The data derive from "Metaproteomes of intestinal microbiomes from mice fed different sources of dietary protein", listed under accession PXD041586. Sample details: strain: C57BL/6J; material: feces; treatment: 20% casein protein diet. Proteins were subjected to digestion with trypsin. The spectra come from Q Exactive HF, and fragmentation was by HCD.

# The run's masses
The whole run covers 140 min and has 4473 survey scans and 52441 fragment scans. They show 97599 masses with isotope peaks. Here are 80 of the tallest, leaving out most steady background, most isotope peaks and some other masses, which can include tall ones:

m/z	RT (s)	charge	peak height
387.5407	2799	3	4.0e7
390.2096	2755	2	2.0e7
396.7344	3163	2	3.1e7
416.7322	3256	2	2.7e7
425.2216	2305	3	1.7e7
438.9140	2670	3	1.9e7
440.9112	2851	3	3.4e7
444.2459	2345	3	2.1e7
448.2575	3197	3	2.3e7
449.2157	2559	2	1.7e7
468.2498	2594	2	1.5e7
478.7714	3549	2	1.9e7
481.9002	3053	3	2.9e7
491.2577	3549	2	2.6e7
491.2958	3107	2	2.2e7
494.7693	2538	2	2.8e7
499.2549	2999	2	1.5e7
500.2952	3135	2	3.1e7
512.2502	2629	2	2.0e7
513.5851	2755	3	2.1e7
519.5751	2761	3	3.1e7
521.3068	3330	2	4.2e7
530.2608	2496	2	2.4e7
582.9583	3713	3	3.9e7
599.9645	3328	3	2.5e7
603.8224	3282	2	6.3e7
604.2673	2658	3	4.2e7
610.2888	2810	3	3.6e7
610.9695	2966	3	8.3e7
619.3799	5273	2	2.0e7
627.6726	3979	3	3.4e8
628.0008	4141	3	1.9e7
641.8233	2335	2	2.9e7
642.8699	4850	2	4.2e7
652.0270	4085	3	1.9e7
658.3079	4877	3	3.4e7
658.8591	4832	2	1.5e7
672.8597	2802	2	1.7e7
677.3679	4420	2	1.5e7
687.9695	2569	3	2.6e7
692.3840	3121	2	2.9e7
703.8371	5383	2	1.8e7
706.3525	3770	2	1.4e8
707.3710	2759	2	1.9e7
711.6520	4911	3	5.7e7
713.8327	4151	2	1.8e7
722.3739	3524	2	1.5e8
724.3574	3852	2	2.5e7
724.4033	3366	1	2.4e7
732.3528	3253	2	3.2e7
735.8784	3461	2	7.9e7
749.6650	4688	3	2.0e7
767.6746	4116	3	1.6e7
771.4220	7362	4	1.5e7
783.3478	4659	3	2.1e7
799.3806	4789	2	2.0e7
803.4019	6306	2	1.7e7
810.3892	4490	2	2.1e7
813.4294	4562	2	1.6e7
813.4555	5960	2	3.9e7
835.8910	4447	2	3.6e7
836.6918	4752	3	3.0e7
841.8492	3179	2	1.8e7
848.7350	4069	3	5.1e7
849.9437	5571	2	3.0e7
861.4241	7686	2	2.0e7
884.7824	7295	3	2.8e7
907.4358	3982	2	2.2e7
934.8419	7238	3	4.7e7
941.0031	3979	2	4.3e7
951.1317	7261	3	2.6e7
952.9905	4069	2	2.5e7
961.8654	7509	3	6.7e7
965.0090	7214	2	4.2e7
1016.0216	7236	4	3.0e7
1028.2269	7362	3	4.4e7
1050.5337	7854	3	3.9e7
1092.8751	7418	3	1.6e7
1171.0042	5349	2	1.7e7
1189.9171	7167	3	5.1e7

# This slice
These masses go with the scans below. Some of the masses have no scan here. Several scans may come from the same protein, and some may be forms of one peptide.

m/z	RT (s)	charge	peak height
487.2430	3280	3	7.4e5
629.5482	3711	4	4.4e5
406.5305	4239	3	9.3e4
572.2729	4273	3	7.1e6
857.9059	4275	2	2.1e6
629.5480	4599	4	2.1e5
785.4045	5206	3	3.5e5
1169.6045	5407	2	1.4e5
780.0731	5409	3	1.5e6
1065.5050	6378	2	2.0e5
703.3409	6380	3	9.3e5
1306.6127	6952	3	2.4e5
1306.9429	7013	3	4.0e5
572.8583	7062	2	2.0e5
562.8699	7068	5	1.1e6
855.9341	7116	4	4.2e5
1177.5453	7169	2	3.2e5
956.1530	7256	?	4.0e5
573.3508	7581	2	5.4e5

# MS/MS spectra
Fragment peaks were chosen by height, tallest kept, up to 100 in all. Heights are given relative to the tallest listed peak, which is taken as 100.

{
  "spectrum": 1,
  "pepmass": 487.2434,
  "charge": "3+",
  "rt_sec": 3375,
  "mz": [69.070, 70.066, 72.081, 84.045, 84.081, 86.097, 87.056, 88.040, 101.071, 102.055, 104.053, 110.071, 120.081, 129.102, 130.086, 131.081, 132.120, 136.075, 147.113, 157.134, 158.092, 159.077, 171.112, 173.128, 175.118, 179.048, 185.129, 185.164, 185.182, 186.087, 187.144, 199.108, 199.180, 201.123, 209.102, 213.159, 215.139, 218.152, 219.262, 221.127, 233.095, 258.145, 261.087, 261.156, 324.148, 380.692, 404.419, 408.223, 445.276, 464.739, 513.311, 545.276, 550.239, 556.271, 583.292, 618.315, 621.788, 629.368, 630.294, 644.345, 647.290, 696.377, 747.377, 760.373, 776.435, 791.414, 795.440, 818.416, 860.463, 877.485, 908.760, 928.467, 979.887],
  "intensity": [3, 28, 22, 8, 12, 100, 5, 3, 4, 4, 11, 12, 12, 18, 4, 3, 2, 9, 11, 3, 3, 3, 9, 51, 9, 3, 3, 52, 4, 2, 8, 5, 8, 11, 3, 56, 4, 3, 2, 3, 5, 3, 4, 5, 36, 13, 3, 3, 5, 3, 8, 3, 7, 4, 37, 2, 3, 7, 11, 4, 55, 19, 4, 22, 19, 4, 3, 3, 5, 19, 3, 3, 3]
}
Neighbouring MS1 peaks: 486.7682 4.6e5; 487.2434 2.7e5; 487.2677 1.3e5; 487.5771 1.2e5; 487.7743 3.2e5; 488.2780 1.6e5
Peak labels: 72.08 imm(V), 84.05 imm(E-18), 84.08 imm(K-17), 86.10 imm(L/I), 87.06 imm(N), 102.06 imm(E), 104.05 imm(M), 110.07 imm(H), 120.08 imm(F), 129.10 y1-18, 130.09 y1-17, 131.08 y2^2, 147.11 y1, 173.13 a2, 201.12 b2, 261.16 y2, 408.22 y3, 464.74 y7^2, 545.28 y4, 556.27 y9-17^2, 621.79 y10-17^2, 630.29 y10^2, 644.35 y5, 791.41 y6, 928.47 y7
Suggested sequence: SIMEAHFVHFNK
Confidence: 99%
Runners-up: -
Source protein: Carbonic anhydrase 6 (Ca6, P18761, Mus musculus)

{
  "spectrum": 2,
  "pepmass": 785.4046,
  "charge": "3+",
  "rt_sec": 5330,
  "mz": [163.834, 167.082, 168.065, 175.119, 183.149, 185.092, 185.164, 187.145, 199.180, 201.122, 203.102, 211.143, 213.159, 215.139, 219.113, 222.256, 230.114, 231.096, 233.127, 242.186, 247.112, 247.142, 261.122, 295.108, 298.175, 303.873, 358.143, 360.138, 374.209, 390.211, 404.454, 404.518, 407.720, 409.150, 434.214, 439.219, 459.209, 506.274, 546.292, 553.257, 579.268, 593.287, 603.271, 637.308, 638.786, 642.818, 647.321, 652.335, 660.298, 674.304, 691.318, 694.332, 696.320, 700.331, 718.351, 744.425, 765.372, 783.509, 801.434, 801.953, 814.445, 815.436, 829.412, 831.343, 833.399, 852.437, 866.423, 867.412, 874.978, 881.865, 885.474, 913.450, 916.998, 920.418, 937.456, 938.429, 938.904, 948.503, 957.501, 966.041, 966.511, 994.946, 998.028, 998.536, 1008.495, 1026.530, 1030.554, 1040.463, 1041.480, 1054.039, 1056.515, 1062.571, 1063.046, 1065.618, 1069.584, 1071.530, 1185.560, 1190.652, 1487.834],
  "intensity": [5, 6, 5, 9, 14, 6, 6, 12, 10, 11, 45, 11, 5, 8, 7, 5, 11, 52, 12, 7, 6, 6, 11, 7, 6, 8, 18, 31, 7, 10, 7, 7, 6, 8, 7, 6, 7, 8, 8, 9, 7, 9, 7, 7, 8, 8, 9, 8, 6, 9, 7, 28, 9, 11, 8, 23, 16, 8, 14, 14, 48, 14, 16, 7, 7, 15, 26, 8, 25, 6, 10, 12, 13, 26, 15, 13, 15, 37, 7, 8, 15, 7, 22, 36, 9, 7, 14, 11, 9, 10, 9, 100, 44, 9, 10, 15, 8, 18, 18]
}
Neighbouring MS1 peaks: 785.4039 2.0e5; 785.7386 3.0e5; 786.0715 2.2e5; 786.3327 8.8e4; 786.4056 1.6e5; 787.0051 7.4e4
Peak labels: 203.10 a2, 231.10 b2, 298.18 int(PSL), 360.14 b3, 374.21 y6-18^2, 409.15 int(M(+15.99)FN), 439.22 y3, 459.21 b4, 553.26 y4, 652.34 y5, 744.43 y13^2, 801.43 y14^2, 852.44 y7, 874.98 y15^2, 948.50 y16^2, 998.03 y17^2, 998.54 y17^2+i, 1054.04 y18-17^2, 1062.57 y9, 1190.65 y10, 1487.83 y13
Suggested sequence: TEEVM(+15.99)FNPSLKPLSLVNYEK
Confidence: 99%
Runners-up: -
Source protein: Carbonic anhydrase 6 (Ca6, P18761, Mus musculus)

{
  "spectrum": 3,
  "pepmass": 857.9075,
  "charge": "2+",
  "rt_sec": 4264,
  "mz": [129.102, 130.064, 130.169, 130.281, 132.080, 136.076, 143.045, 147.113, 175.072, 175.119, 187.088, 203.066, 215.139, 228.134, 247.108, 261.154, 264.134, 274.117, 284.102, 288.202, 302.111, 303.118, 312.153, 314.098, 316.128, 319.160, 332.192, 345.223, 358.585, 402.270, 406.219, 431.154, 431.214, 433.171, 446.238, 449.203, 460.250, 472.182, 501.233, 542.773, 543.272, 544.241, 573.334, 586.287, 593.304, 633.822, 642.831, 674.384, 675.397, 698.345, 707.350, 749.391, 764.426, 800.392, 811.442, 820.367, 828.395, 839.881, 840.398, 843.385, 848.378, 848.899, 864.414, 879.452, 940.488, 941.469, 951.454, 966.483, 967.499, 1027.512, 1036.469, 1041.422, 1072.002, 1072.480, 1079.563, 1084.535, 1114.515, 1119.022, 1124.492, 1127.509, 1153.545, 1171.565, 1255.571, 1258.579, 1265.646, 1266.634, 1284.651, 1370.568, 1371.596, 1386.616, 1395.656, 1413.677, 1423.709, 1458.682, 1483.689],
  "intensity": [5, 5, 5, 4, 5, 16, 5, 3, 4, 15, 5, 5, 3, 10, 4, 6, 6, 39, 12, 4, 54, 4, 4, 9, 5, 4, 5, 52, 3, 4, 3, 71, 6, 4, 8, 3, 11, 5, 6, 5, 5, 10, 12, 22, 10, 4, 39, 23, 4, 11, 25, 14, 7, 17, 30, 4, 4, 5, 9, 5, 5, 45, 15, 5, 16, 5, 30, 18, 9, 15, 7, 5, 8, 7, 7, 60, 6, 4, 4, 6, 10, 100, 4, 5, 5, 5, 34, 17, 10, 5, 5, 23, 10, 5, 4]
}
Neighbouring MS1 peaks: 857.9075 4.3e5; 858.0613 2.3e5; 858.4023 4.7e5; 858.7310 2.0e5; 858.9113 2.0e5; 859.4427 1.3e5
Peak labels: 175.12 y1, 215.14 int(TI), 274.12 a2, 284.10 b2-18, 288.20 y2, 302.11 b2, 316.13 int(WE), 345.22 y3, 406.22 y7^2, 431.15 b3, 460.25 y4, 542.77 y10^2, 543.27 y10^2+i, 544.24 b4, 573.33 y5, 586.29 y11^2, 633.82 y12-18^2, 642.83 y12^2, 674.38 y6, 698.35 y13-18^2, 707.35 y13^2, 800.39 y14^2, 811.44 y7, 848.90 prec-18^2, 940.49 y8, 1027.51 y9, 1041.42 b9, 1084.54 y10, 1153.55 y11-18, 1171.57 y11, 1255.57 b11, 1266.63 y12-18, 1284.65 y12, 1370.57 b12, 1413.68 y13
Suggested sequence: DWELSGSEHTIDGIR
Confidence: 99%
Runners-up: -
Source protein: Carbonic anhydrase 6 (Ca6, P18761, Mus musculus)

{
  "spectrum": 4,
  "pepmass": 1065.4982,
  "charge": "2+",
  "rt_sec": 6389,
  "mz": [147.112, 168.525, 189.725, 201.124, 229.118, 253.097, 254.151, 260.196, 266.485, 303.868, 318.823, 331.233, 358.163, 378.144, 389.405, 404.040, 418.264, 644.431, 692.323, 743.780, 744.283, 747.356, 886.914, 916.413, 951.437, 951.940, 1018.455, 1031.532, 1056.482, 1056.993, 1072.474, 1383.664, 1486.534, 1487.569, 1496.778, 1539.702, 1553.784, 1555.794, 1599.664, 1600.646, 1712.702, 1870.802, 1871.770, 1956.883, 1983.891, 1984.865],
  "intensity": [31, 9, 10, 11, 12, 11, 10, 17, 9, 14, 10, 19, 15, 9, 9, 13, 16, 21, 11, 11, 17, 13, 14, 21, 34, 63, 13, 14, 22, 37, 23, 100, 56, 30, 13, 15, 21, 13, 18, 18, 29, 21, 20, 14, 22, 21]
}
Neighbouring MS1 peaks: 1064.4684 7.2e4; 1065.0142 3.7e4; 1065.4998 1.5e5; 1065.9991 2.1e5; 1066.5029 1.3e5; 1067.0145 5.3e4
Peak labels: 147.11 y1, 201.12 a2, 229.12 b2, 260.20 y2, 331.23 y3, 358.16 b3, 418.26 y4, 644.43 y6, 886.91 y15^2, 951.44 y16^2, 951.94 y16^2+i, 1031.53 y9, 1056.48 prec-18^2, 1056.99 prec-17^2, 1486.53 b12, 1599.66 b13, 1712.70 b14, 1870.80 b16, 1983.89 b17
Suggested sequence: IDEYAENTYYSDIISALK, carrying a sodium ion in place of a proton (+21.982 Da) at an undetermined site
Confidence: 90%
Runners-up: -
Source protein: Carbonic anhydrase 6 (Ca6, P18761, Mus musculus)

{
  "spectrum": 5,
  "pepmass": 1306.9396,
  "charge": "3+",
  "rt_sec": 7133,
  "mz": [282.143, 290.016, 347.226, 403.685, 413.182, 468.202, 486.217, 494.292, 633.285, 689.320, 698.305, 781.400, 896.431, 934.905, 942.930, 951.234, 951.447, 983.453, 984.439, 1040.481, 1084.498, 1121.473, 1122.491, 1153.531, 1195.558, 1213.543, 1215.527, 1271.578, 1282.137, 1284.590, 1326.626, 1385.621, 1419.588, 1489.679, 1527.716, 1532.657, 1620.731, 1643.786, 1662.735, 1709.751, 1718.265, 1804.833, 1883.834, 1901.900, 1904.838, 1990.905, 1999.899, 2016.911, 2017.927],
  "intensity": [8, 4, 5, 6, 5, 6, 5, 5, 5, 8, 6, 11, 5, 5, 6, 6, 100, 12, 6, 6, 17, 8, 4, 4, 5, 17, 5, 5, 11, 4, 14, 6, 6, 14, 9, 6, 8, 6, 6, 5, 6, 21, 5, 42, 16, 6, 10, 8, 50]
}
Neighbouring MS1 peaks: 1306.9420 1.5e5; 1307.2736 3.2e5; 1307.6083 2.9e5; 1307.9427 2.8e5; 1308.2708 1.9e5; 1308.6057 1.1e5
Peak labels: 282.14 int(PPS), 347.23 y3, 413.18 int(PPSM), 468.20 b4-18, 486.22 b4, 494.29 y4, 633.29 b5, 781.40 y7, 896.43 y8, 942.93 y17-17^2, 951.45 y17^2, 983.45 y9, 1084.50 y10, 1195.56 y11-18, 1213.54 y11, 1215.53 b22^2, 1326.63 y12, 1489.68 y13, 1527.72 y28^2, 1620.73 y14, 1643.79 y30^2, 1804.83 y16, 1883.83 y17-18, 1901.90 y17, 1904.84 b17, 1999.90 b18-18, 2017.93 b18
Suggested sequence: ENLEFTMTNN(+0.98)GHTVSIDLPPSMYLETSDGTEFISK
Confidence: 70%
Runners-up: ENLEFTMTN(+0.98)NGHTVSIDLPPSMYLETSDGTEFISK (15%)
The site of the modification is ambiguous.
Source protein: Carbonic anhydrase 6 (Ca6, P18761, Mus musculus)

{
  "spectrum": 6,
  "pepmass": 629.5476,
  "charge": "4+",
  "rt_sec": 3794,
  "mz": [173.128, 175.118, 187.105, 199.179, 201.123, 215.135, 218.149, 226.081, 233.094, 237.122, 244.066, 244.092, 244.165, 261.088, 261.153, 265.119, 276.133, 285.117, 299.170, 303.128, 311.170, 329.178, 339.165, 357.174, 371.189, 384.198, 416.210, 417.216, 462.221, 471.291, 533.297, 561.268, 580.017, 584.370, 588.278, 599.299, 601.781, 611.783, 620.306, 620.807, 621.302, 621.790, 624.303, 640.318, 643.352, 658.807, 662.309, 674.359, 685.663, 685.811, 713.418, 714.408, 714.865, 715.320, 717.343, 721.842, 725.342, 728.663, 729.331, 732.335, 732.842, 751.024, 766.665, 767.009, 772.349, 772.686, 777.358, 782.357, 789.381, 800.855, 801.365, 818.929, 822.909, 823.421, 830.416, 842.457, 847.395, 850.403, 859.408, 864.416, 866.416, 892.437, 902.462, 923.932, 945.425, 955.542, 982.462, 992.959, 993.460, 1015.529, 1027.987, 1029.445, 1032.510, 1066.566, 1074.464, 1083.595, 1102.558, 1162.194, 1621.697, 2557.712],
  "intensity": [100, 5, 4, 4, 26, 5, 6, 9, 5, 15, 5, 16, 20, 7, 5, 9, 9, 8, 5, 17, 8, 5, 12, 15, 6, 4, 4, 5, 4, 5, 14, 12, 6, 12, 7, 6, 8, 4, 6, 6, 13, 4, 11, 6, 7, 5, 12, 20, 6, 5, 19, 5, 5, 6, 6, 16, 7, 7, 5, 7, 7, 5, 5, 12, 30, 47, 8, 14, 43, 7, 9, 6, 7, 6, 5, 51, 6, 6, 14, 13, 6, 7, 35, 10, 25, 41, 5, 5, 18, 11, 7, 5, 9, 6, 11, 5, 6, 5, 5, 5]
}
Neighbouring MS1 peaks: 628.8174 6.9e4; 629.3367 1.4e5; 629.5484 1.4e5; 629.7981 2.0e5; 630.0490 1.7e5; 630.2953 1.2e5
Peak labels: 173.13 a2, 201.12 b2, 218.15 y2, 384.20 int(HFV), 601.78 y10^2, 624.30 y5, 658.81 y11^2, 685.66 b17^3, 725.34 y6, 728.66 b18^3, 732.34 y12^2, 732.84 y12^2+i, 766.67 b19^3, 772.35 y19^3, 772.69 y19^3+i, 777.36 b13-17^2, 782.36 y7, 800.86 y13^2, 850.40 y14^2, 923.93 y15^2, 945.43 y8, 1027.99 b17^2, 1074.46 y9
Suggested sequence: SIMEAHFVHFNKEYGTYENAK
Confidence: 99%
Runners-up: -
Source protein: Carbonic anhydrase 6 (Ca6, P18761, Mus musculus)

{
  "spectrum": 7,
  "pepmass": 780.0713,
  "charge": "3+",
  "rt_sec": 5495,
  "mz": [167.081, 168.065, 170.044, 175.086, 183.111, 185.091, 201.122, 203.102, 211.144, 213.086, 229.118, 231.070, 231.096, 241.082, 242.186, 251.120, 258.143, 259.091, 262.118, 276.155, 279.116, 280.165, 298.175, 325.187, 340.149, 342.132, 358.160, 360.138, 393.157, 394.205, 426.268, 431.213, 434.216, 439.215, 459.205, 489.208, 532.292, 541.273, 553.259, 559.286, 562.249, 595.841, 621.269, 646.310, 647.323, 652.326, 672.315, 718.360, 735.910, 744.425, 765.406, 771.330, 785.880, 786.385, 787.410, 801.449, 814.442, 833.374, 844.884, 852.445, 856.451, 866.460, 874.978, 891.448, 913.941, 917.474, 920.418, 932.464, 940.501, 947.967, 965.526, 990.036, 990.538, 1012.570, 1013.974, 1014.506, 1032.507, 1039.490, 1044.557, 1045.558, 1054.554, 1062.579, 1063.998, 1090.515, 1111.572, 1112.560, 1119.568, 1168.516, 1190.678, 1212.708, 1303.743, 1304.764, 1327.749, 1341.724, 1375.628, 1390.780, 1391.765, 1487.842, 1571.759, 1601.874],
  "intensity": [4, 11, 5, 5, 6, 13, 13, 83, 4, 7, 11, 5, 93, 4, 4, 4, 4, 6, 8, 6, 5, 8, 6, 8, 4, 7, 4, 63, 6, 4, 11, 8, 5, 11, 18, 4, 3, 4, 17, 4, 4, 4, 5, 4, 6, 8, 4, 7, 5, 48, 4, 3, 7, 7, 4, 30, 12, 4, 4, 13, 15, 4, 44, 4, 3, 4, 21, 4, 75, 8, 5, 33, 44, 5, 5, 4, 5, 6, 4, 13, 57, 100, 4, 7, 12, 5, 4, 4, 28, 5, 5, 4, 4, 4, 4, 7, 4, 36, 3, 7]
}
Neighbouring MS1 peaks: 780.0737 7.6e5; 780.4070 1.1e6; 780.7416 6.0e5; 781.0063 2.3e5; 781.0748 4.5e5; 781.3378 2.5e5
Against scan 2, this peptide measures about 16.00 Da lighter. Shared peaks include that scan's y5, y7, y9, y10, y13, y13^2, y14^2 and y15^2. Shifted by that mass, divided by the ion's charge: scan 2's y16^2 to 940.50, y17^2 to 990.04.
Peak labels: 167.08 int(PS-18), 183.11 int(SL-18), 185.09 int(PS), 201.12 int(SL), 203.10 a2, 211.14 int(PL), 213.09 b2-18, 229.12 int(EV), 231.10 b2, 241.08 int(EE-18), 242.19 int(LK), 251.12 int(MF-28), 258.14 y2-18, 259.09 int(EE), 262.12 int(FN), 276.16 y2, 279.12 int(MF), 280.17 int(PSL-18), 298.18 int(PSL), 340.15 int(EEV-18), 342.13 b3-18, 358.16 int(EEV), 360.14 b3, 393.16 int(MFN), 426.27 int(PSLK), 431.21 a4, 439.22 y3, 459.21 b4, 553.26 y4, 595.84 y10^2, 652.33 y5, 735.91 y13-17^2, 744.43 y13^2, 765.41 y6, 801.45 y14^2, 852.45 y7, 866.46 y15-17^2, 874.98 y15^2, 940.50 y16^2, 965.53 y8, 990.04 y17^2, 990.54 y17^2+i, 1044.56 y9-18, 1045.56 y9-17, 1054.55 y18^2, 1062.58 y9, 1190.68 y10, 1303.74 y11, 1390.78 y12, 1487.84 y13, 1601.87 y14
Suggested sequence: TEEVMFNPSLKPLSLVNYEK
Confidence: 99%
Runners-up: -
Source protein: Carbonic anhydrase 6 (Ca6, P18761, Mus musculus)
Likely also present: GSWGTVC(+57.02)DDSWGISDANVVC(+57.02)R, charge 3, m/z 781.00; its peaks: 434.22 y3, 489.21 b5, 647.32 y5, 718.36 y6, 920.42 y8

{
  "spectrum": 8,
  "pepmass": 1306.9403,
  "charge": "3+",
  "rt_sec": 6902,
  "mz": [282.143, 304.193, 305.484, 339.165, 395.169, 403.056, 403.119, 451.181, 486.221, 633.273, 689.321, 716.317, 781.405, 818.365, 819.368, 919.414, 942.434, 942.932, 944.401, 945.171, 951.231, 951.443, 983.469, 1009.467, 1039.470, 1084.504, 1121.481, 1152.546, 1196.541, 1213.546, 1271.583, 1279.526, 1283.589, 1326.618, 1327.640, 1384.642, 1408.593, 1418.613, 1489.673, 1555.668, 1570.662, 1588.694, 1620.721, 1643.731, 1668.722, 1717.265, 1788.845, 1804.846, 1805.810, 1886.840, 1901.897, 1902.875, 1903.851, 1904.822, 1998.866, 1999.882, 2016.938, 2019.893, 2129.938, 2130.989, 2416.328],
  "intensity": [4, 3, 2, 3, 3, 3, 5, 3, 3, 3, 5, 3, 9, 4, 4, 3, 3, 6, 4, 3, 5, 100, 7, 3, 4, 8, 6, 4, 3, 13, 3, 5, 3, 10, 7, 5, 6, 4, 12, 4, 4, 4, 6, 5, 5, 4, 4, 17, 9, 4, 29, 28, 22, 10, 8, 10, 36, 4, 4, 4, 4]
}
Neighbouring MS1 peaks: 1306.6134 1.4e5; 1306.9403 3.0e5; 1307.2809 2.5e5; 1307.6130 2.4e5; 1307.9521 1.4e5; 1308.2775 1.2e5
Peak labels: 282.14 int(PPS), 339.17 b3-18, 486.22 b4, 716.32 b6-18, 781.41 y7, 942.43 y17-18^2, 942.93 y17-17^2, 944.40 b17-17^2, 951.44 y17^2, 983.47 y9, 1009.47 b18^2, 1084.50 y10, 1196.54 y11-17, 1213.55 y11, 1326.62 y12, 1620.72 y14, 1643.73 y30^2, 1717.27 y31^2, 1804.85 y16, 1886.84 b34^2, 1901.90 y17, 1904.82 b17, 1999.88 b18-18
Suggested sequence: ENLEFTMTNN(+0.98)GHTVSIDLPPSMYLETSDGTEFISK
Confidence: 50%
Runners-up: ENLEFTMTNNGHTVSIDLPPSMYLETSDGTEFISK picked at isotope +1 (15%); ENLEFTMTN(+0.98)NGHTVSIDLPPSMYLETSDGTEFISK (10%)
Source protein: Carbonic anhydrase 6 (Ca6, P18761, Mus musculus), if the peptide is right

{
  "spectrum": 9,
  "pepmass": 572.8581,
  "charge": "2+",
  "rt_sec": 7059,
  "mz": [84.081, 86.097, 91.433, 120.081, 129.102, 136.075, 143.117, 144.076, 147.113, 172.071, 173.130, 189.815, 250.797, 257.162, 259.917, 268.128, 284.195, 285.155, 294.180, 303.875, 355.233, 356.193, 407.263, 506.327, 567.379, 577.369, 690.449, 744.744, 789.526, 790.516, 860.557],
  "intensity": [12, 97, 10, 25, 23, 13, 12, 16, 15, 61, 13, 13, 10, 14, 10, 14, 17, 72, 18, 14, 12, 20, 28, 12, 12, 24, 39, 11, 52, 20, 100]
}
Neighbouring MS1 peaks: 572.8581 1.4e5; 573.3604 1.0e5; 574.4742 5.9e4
Peak labels: 84.08 imm(K-17), 86.10 imm(L/I), 120.08 imm(F), 129.10 y1-18, 144.08 a2, 147.11 y1, 172.07 b2, 257.16 a3, 268.13 b3-17, 284.20 int(LAV), 285.16 b3, 294.18 y2, 355.23 int(AVLA), 356.19 b4, 407.26 y3, 506.33 y4, 577.37 y5, 690.45 y6, 789.53 y7, 860.56 y8
Suggested sequence: NGLAVLAVLFK
Confidence: 99%
Runners-up: -
Source protein: Carbonic anhydrase 6 (Ca6, P18761, Mus musculus)

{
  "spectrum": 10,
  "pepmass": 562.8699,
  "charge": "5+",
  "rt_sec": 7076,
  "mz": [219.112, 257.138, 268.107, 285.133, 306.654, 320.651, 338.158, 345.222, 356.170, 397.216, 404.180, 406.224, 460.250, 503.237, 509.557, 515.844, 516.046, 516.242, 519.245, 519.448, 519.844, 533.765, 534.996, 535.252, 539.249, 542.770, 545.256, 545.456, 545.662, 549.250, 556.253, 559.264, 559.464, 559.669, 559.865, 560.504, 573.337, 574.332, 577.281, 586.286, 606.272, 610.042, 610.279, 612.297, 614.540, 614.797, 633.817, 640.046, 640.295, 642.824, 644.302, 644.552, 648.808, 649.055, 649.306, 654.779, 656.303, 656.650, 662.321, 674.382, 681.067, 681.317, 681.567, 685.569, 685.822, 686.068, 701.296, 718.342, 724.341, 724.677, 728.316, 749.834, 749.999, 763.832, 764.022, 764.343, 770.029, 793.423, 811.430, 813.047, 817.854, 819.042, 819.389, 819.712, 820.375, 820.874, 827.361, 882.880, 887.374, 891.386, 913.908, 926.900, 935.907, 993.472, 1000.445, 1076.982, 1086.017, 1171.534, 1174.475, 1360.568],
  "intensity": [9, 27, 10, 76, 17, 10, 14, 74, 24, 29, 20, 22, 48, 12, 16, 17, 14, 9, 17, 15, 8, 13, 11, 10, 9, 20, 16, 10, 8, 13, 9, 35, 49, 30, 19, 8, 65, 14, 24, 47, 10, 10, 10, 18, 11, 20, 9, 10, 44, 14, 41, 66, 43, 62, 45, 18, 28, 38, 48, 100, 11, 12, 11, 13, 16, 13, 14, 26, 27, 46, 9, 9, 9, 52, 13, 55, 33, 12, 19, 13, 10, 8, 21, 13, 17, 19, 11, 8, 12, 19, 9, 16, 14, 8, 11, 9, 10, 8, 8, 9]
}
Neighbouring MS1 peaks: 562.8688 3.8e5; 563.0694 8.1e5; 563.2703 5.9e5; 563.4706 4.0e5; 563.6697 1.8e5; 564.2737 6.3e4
Relative to scan 3, this peptide measures about 1095.51 Da heavier. Shared peaks include that scan's y4, y5, y6, y7, y7^2, y10^2, y11^2 and y12^2.
Peak labels: 219.11 b2, 257.14 int(FH-28), 285.13 int(FH), 320.65 b5^2, 338.16 b3-18, 345.22 y3, 356.17 b3, 397.22 y7-18^2, 406.22 y7^2, 460.25 y4, 503.24 b4, 509.56 b12^3, 516.24 int(WELS), 519.25 y22^5, 519.45 y22^5+i, 533.77 y10-18^2, 542.77 y10^2, 559.26 prec-18^5, 559.46 prec-17^5, 559.67 prec-17^5+i, 559.87 prec-17^5+2i, 573.34 y5, 577.28 y11-18^2, 586.29 y11^2, 606.27 b10^2, 612.30 a5, 633.82 y12-18^2, 640.30 b5, 642.82 y12^2, 662.32 y18^3, 674.38 y6, 724.34 y19^3, 724.68 y19^3+i, 763.83 b12^2, 770.03 y20^3, 793.42 y7-18, 811.43 y7, 819.04 y21^3, 820.38 b13^2, 820.87 b13^2+i, 926.90 b16-18^2, 935.91 b16^2, 1000.45 b17^2, 1086.02 y19^2
Suggested sequence: AFHFHWGGRDWELSGSEHTIDGIR
Confidence: 99%
Runners-up: -
Source protein: Carbonic anhydrase 6 (Ca6, P18761, Mus musculus)

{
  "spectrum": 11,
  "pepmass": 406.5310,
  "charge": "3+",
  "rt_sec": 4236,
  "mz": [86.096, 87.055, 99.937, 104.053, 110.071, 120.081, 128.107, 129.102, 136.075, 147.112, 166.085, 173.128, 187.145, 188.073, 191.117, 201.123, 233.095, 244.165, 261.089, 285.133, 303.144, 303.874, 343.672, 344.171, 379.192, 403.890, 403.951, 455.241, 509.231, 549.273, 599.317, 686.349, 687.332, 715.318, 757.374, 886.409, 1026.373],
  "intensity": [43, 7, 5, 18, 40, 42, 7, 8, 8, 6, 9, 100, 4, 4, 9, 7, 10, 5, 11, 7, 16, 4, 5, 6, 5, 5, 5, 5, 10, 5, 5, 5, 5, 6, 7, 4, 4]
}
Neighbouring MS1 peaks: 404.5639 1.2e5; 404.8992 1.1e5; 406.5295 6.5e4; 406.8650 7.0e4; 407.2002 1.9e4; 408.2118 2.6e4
Against scan 1, the neutral mass is about 242.14 Da lighter. The peaks in common include that scan's b2. Moved by the same mass, divided by the ion's charge: scan 1's y3 to 166.09 (y1 here), y4 to 303.14 (y2 here), y7^2 to 343.67 (y5^2 here), y10^2 to 509.23 (y8^2 here).
Peak labels: 86.10 imm(L/I), 104.05 imm(M), 110.07 imm(H), 120.08 imm(F), 166.09 y1, 173.13 a2, 201.12 b2, 233.10 int(ME-28), 261.09 int(ME), 285.13 y2-18, 303.14 y2, 343.67 y5^2, 379.19 y6^2, 455.24 int(AHFV), 509.23 y8^2, 757.37 y6, 886.41 y7
Suggested sequence: SIMEAHFVHF
Confidence: 99%
Runners-up: -
Source protein: Carbonic anhydrase 6 (Ca6, P18761, Mus musculus)

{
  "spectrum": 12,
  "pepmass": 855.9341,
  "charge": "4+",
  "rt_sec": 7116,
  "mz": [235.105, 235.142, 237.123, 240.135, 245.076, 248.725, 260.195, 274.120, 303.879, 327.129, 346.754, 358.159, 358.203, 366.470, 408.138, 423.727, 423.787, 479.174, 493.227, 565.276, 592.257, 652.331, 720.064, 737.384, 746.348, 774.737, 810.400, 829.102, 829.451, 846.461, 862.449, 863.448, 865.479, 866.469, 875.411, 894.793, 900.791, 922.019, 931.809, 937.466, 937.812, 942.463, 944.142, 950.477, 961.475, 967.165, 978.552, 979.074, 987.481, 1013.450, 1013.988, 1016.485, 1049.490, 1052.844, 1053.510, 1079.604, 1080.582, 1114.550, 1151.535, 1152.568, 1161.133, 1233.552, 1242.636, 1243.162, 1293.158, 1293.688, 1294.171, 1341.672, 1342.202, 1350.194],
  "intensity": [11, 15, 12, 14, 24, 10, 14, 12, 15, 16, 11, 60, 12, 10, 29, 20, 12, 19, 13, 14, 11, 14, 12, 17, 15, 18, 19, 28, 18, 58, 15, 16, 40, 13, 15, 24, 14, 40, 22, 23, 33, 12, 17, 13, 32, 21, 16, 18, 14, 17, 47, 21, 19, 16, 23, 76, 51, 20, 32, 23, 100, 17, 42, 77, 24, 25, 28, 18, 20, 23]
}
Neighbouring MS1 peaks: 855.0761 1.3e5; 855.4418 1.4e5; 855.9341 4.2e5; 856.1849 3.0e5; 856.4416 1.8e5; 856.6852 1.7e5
Peak labels: 260.20 y2, 358.16 b3, 408.14 int(DEY), 423.73 y8^2, 479.17 int(DEYA), 592.26 b5, 720.06 y20^3, 846.46 y8, 862.45 y23^3, 865.48 y16^2, 922.02 y17^2, 967.17 y26^3, 978.55 y18^2, 1079.60 y20^2, 1161.13 y21^2, 1242.64 y22^2, 1293.16 y23^2, 1341.67 y24-17^2, 1350.19 y24^2
Suggested sequence: IDEYAENTYYSDIISALKNIEKPGETTTLK picked at isotope +1
Confidence: 90%
Runners-up: -
Source protein: Carbonic anhydrase 6 (Ca6, P18761, Mus musculus)

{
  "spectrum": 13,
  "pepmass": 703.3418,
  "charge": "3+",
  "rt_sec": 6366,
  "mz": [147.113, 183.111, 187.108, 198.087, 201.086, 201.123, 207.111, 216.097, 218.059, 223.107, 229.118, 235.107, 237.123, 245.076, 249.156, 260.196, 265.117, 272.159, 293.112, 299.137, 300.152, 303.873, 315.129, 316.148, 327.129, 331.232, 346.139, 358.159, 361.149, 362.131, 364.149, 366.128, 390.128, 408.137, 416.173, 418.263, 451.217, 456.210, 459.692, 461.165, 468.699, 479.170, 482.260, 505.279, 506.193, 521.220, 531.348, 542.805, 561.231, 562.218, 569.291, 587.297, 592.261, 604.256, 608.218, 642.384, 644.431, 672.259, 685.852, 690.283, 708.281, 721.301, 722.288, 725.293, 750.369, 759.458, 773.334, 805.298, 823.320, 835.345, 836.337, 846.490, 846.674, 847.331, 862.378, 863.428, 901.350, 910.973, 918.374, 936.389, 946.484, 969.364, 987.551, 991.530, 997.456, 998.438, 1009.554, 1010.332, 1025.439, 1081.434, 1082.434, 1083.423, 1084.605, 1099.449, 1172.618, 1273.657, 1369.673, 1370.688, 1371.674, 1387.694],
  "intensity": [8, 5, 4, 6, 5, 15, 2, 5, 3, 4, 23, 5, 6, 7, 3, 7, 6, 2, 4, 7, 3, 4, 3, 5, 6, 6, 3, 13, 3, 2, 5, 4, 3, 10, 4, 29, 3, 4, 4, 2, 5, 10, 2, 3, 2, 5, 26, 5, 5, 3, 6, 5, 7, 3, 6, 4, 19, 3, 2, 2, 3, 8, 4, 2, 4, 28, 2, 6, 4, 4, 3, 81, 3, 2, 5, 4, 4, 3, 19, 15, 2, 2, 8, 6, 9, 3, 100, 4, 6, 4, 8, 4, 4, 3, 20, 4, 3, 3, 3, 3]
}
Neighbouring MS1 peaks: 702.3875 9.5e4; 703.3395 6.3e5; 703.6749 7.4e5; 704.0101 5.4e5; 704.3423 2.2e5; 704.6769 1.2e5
Relative to scan 4, this peptide measures about 21.98 Da lighter. Recurring here: that scan's b2, b3, y1, y2, y3, y4 and y6. Shifted by that mass: scan 4's y9 to 1009.55.
Peak labels: 147.11 y1, 198.09 int(NT-18), 201.09 int(AE), 201.12 a2, 207.11 int(YA-28), 216.10 int(NT), 229.12 b2, 235.11 int(YA), 237.12 int(TY-28), 245.08 int(DE), 260.20 y2, 265.12 int(TY), 272.16 int(ISA), 293.11 int(EY), 315.13 int(AEN), 316.15 int(SDI), 331.23 y3, 346.14 int(EYA-18), 358.16 b3, 364.15 int(EYA), 366.13 int(YSD), 390.13 int(DEY-18), 408.14 int(DEY), 416.17 int(AENT), 418.26 y4, 505.28 y9^2, 521.22 b4, 531.35 y5, 592.26 b5, 644.43 y6, 721.30 b6, 750.37 y13-17^2, 759.46 y7, 835.35 b7, 846.49 y8, 918.37 b8-18, 936.39 b8, 1009.55 y9, 1081.43 b9-18, 1082.43 b9-17, 1099.45 b9, 1172.62 y10, 1273.66 y11, 1370.69 y12-17, 1387.69 y12
Suggested sequence: IDEYAENTYYSDIISALK
Confidence: 99%
Runners-up: -
Source protein: Carbonic anhydrase 6 (Ca6, P18761, Mus musculus)

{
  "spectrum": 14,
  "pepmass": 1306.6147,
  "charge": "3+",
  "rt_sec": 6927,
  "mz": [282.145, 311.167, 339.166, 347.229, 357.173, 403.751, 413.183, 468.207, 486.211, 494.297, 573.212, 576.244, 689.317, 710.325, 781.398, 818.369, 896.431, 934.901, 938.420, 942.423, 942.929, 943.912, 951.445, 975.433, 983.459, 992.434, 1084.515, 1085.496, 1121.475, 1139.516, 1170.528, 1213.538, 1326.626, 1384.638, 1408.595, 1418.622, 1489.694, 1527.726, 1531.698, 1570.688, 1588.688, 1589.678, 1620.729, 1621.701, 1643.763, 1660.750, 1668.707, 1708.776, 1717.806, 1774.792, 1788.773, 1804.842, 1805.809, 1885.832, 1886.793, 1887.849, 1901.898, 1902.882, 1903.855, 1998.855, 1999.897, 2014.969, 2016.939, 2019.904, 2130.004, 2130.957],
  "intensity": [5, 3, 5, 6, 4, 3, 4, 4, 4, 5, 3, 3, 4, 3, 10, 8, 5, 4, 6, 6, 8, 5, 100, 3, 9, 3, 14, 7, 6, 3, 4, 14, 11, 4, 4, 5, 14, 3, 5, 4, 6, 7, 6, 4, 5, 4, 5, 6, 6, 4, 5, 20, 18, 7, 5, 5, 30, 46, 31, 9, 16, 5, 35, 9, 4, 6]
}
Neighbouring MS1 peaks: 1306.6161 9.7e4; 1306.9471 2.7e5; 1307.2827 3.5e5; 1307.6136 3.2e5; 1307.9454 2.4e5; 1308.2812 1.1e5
Peak labels: 282.15 int(PPS), 339.17 b3-18, 347.23 y3, 357.17 b3, 413.18 int(PPSM), 468.21 b4-18, 486.21 b4, 494.30 y4, 576.24 int(PPSMY), 781.40 y7, 896.43 y8, 942.42 y17-18^2, 942.93 y17-17^2, 943.91 b17-17^2, 951.45 y17^2, 983.46 y9, 1084.52 y10, 1213.54 y11, 1326.63 y12, 1489.69 y13, 1570.69 b14-18, 1588.69 b14, 1589.68 b14+i, 1620.73 y14, 1804.84 y16, 1885.83 b17-18, 1886.79 b17-17, 1901.90 y17, 1903.86 b17, 1999.90 b18-17, 2014.97 y18, 2016.94 b18, 2130.00 y19
Suggested sequence: ENLEFTMTNNGHTVSIDLPPSMYLETSDGTEFISK
Confidence: 99%
Runners-up: -
Source protein: Carbonic anhydrase 6 (Ca6, P18761, Mus musculus)

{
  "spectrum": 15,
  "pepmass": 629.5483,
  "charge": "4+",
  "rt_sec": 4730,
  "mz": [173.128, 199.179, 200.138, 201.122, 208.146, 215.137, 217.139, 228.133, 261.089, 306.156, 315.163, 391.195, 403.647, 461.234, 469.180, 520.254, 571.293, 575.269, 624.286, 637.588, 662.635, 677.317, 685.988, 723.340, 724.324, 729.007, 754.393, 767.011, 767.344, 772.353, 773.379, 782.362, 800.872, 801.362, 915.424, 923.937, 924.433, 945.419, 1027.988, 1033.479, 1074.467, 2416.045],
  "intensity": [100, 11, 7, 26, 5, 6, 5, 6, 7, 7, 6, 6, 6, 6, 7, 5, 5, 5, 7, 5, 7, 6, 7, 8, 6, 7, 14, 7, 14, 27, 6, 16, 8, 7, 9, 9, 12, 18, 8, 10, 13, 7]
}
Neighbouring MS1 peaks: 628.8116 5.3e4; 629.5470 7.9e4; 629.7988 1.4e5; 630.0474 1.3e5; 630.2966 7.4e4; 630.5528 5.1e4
The same precursor as scan 6, but 16 min later. The peaks in common include scan 6's b2, y7, y8, y9, y13^2, y15^2 and y19^3.
Peak labels: 173.13 a2, 200.14 y2-18, 201.12 b2, 261.09 int(ME), 315.16 y3-17, 461.23 y4, 469.18 int(MEAH), 624.29 y5, 723.34 y12-18^2, 772.35 y19^3, 782.36 y7, 800.87 y13^2, 915.42 b8, 923.94 y15^2, 924.43 y15^2+i, 945.42 y8, 1074.47 y9
Suggested sequence: SIMEAHFVHFNKEYGTYENAK
Confidence: 90%
Runners-up: -
Source protein: Carbonic anhydrase 6 (Ca6, P18761, Mus musculus)

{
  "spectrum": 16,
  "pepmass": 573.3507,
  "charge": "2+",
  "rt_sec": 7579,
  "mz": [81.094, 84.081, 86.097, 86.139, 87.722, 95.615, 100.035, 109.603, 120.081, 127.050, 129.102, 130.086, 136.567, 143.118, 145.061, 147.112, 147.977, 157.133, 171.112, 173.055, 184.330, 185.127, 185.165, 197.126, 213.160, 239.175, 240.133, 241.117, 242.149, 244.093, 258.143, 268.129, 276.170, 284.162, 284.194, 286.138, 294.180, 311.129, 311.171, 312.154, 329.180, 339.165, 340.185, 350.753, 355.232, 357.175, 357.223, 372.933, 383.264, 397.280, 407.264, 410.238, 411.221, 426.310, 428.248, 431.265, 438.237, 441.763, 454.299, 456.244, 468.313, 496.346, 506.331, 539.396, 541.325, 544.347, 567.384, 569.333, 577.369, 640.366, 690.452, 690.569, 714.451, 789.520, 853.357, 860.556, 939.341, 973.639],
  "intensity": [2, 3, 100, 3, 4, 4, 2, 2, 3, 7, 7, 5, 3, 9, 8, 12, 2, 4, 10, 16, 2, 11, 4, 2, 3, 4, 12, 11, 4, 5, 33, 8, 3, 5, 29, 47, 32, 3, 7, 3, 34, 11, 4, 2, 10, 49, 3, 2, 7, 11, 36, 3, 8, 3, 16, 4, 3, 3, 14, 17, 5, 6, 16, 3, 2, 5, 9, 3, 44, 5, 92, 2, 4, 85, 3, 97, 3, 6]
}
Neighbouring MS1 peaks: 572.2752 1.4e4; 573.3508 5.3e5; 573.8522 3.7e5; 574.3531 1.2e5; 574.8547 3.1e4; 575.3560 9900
Against scan 9, this peptide measures about 0.99 Da heavier. Shared peaks include scan 9's y1, y2, y3, y4, y5, y6, y7 and y8. Moved by the same mass: that scan's b2 to 173.06, b3 to 286.14, b4 to 357.18.
Peak labels: 84.08 imm(K-17), 86.10 imm(L/I), 120.08 imm(F), 129.10 y1-18, 130.09 y1-17, 143.12 int(GL-28), 145.06 a2, 147.11 y1, 157.13 int(LA-28), 171.11 int(GL), 173.06 b2, 185.13 int(LA), 185.17 int(VL-28), 213.16 int(VL), 242.15 int(GLA), 258.14 a3, 268.13 b3-18, 276.17 y2-18, 284.19 int(LAV), 286.14 b3, 294.18 y2, 329.18 a4, 339.17 b4-18, 355.23 int(AVLA), 357.18 b4, 383.26 int(VLAV), 397.28 int(LAVL), 407.26 y3, 428.25 a5, 431.27 int(AVLF), 438.24 b5-18, 456.24 b5, 506.33 y4, 569.33 b6, 577.37 y5, 640.37 b7, 690.45 y6, 789.52 y7, 860.56 y8, 973.64 y9
Suggested sequence: N(+0.98)GLAVLAVLFK
Confidence: 99%
Runners-up: -
Source protein: Carbonic anhydrase 6 (Ca6, P18761, Mus musculus)

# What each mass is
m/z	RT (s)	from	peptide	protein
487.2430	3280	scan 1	SIMEAHFVHFNK	Ca6
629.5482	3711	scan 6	SIMEAHFVHFNKEYGTYENAK	Ca6
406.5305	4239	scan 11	SIMEAHFVHF	Ca6
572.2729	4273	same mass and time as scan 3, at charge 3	DWELSGSEHTIDGIR	Ca6
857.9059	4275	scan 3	DWELSGSEHTIDGIR	Ca6
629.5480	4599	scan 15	SIMEAHFVHFNKEYGTYENAK	Ca6
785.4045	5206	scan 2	TEEVM(+15.99)FNPSLKPLSLVNYEK	Ca6
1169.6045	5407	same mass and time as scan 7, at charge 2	TEEVMFNPSLKPLSLVNYEK	Ca6
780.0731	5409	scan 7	TEEVMFNPSLKPLSLVNYEK	Ca6
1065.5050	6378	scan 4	IDEYAENTYYSDIISALK with a sodium ion in place of a proton (+21.982 Da); the site is not settled	Ca6
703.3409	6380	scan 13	IDEYAENTYYSDIISALK	Ca6
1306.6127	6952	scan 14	ENLEFTMTNNGHTVSIDLPPSMYLETSDGTEFISK	Ca6
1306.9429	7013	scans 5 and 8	ENLEFTMTNN(+0.98)GHTVSIDLPPSMYLETSDGTEFISK (site uncertain)	Ca6
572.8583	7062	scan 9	NGLAVLAVLFK	Ca6
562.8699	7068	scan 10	AFHFHWGGRDWELSGSEHTIDGIR	Ca6
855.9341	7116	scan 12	IDEYAENTYYSDIISALKNIEKPGETTTLK picked at isotope +1	Ca6
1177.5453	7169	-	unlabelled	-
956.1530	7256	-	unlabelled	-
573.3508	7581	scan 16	N(+0.98)GLAVLAVLFK	Ca6

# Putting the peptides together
- Scans 1, 2, 3, 4, 5, 6, 7, 9, 10, 11, 12, 13, 14, 15 and 16: 10 peptides of Carbonic anhydrase 6 (Ca6, P18761, Mus musculus). These scans cover residues 53-152 and 156-196 of its 317 residues. Scan 8 may belong here too.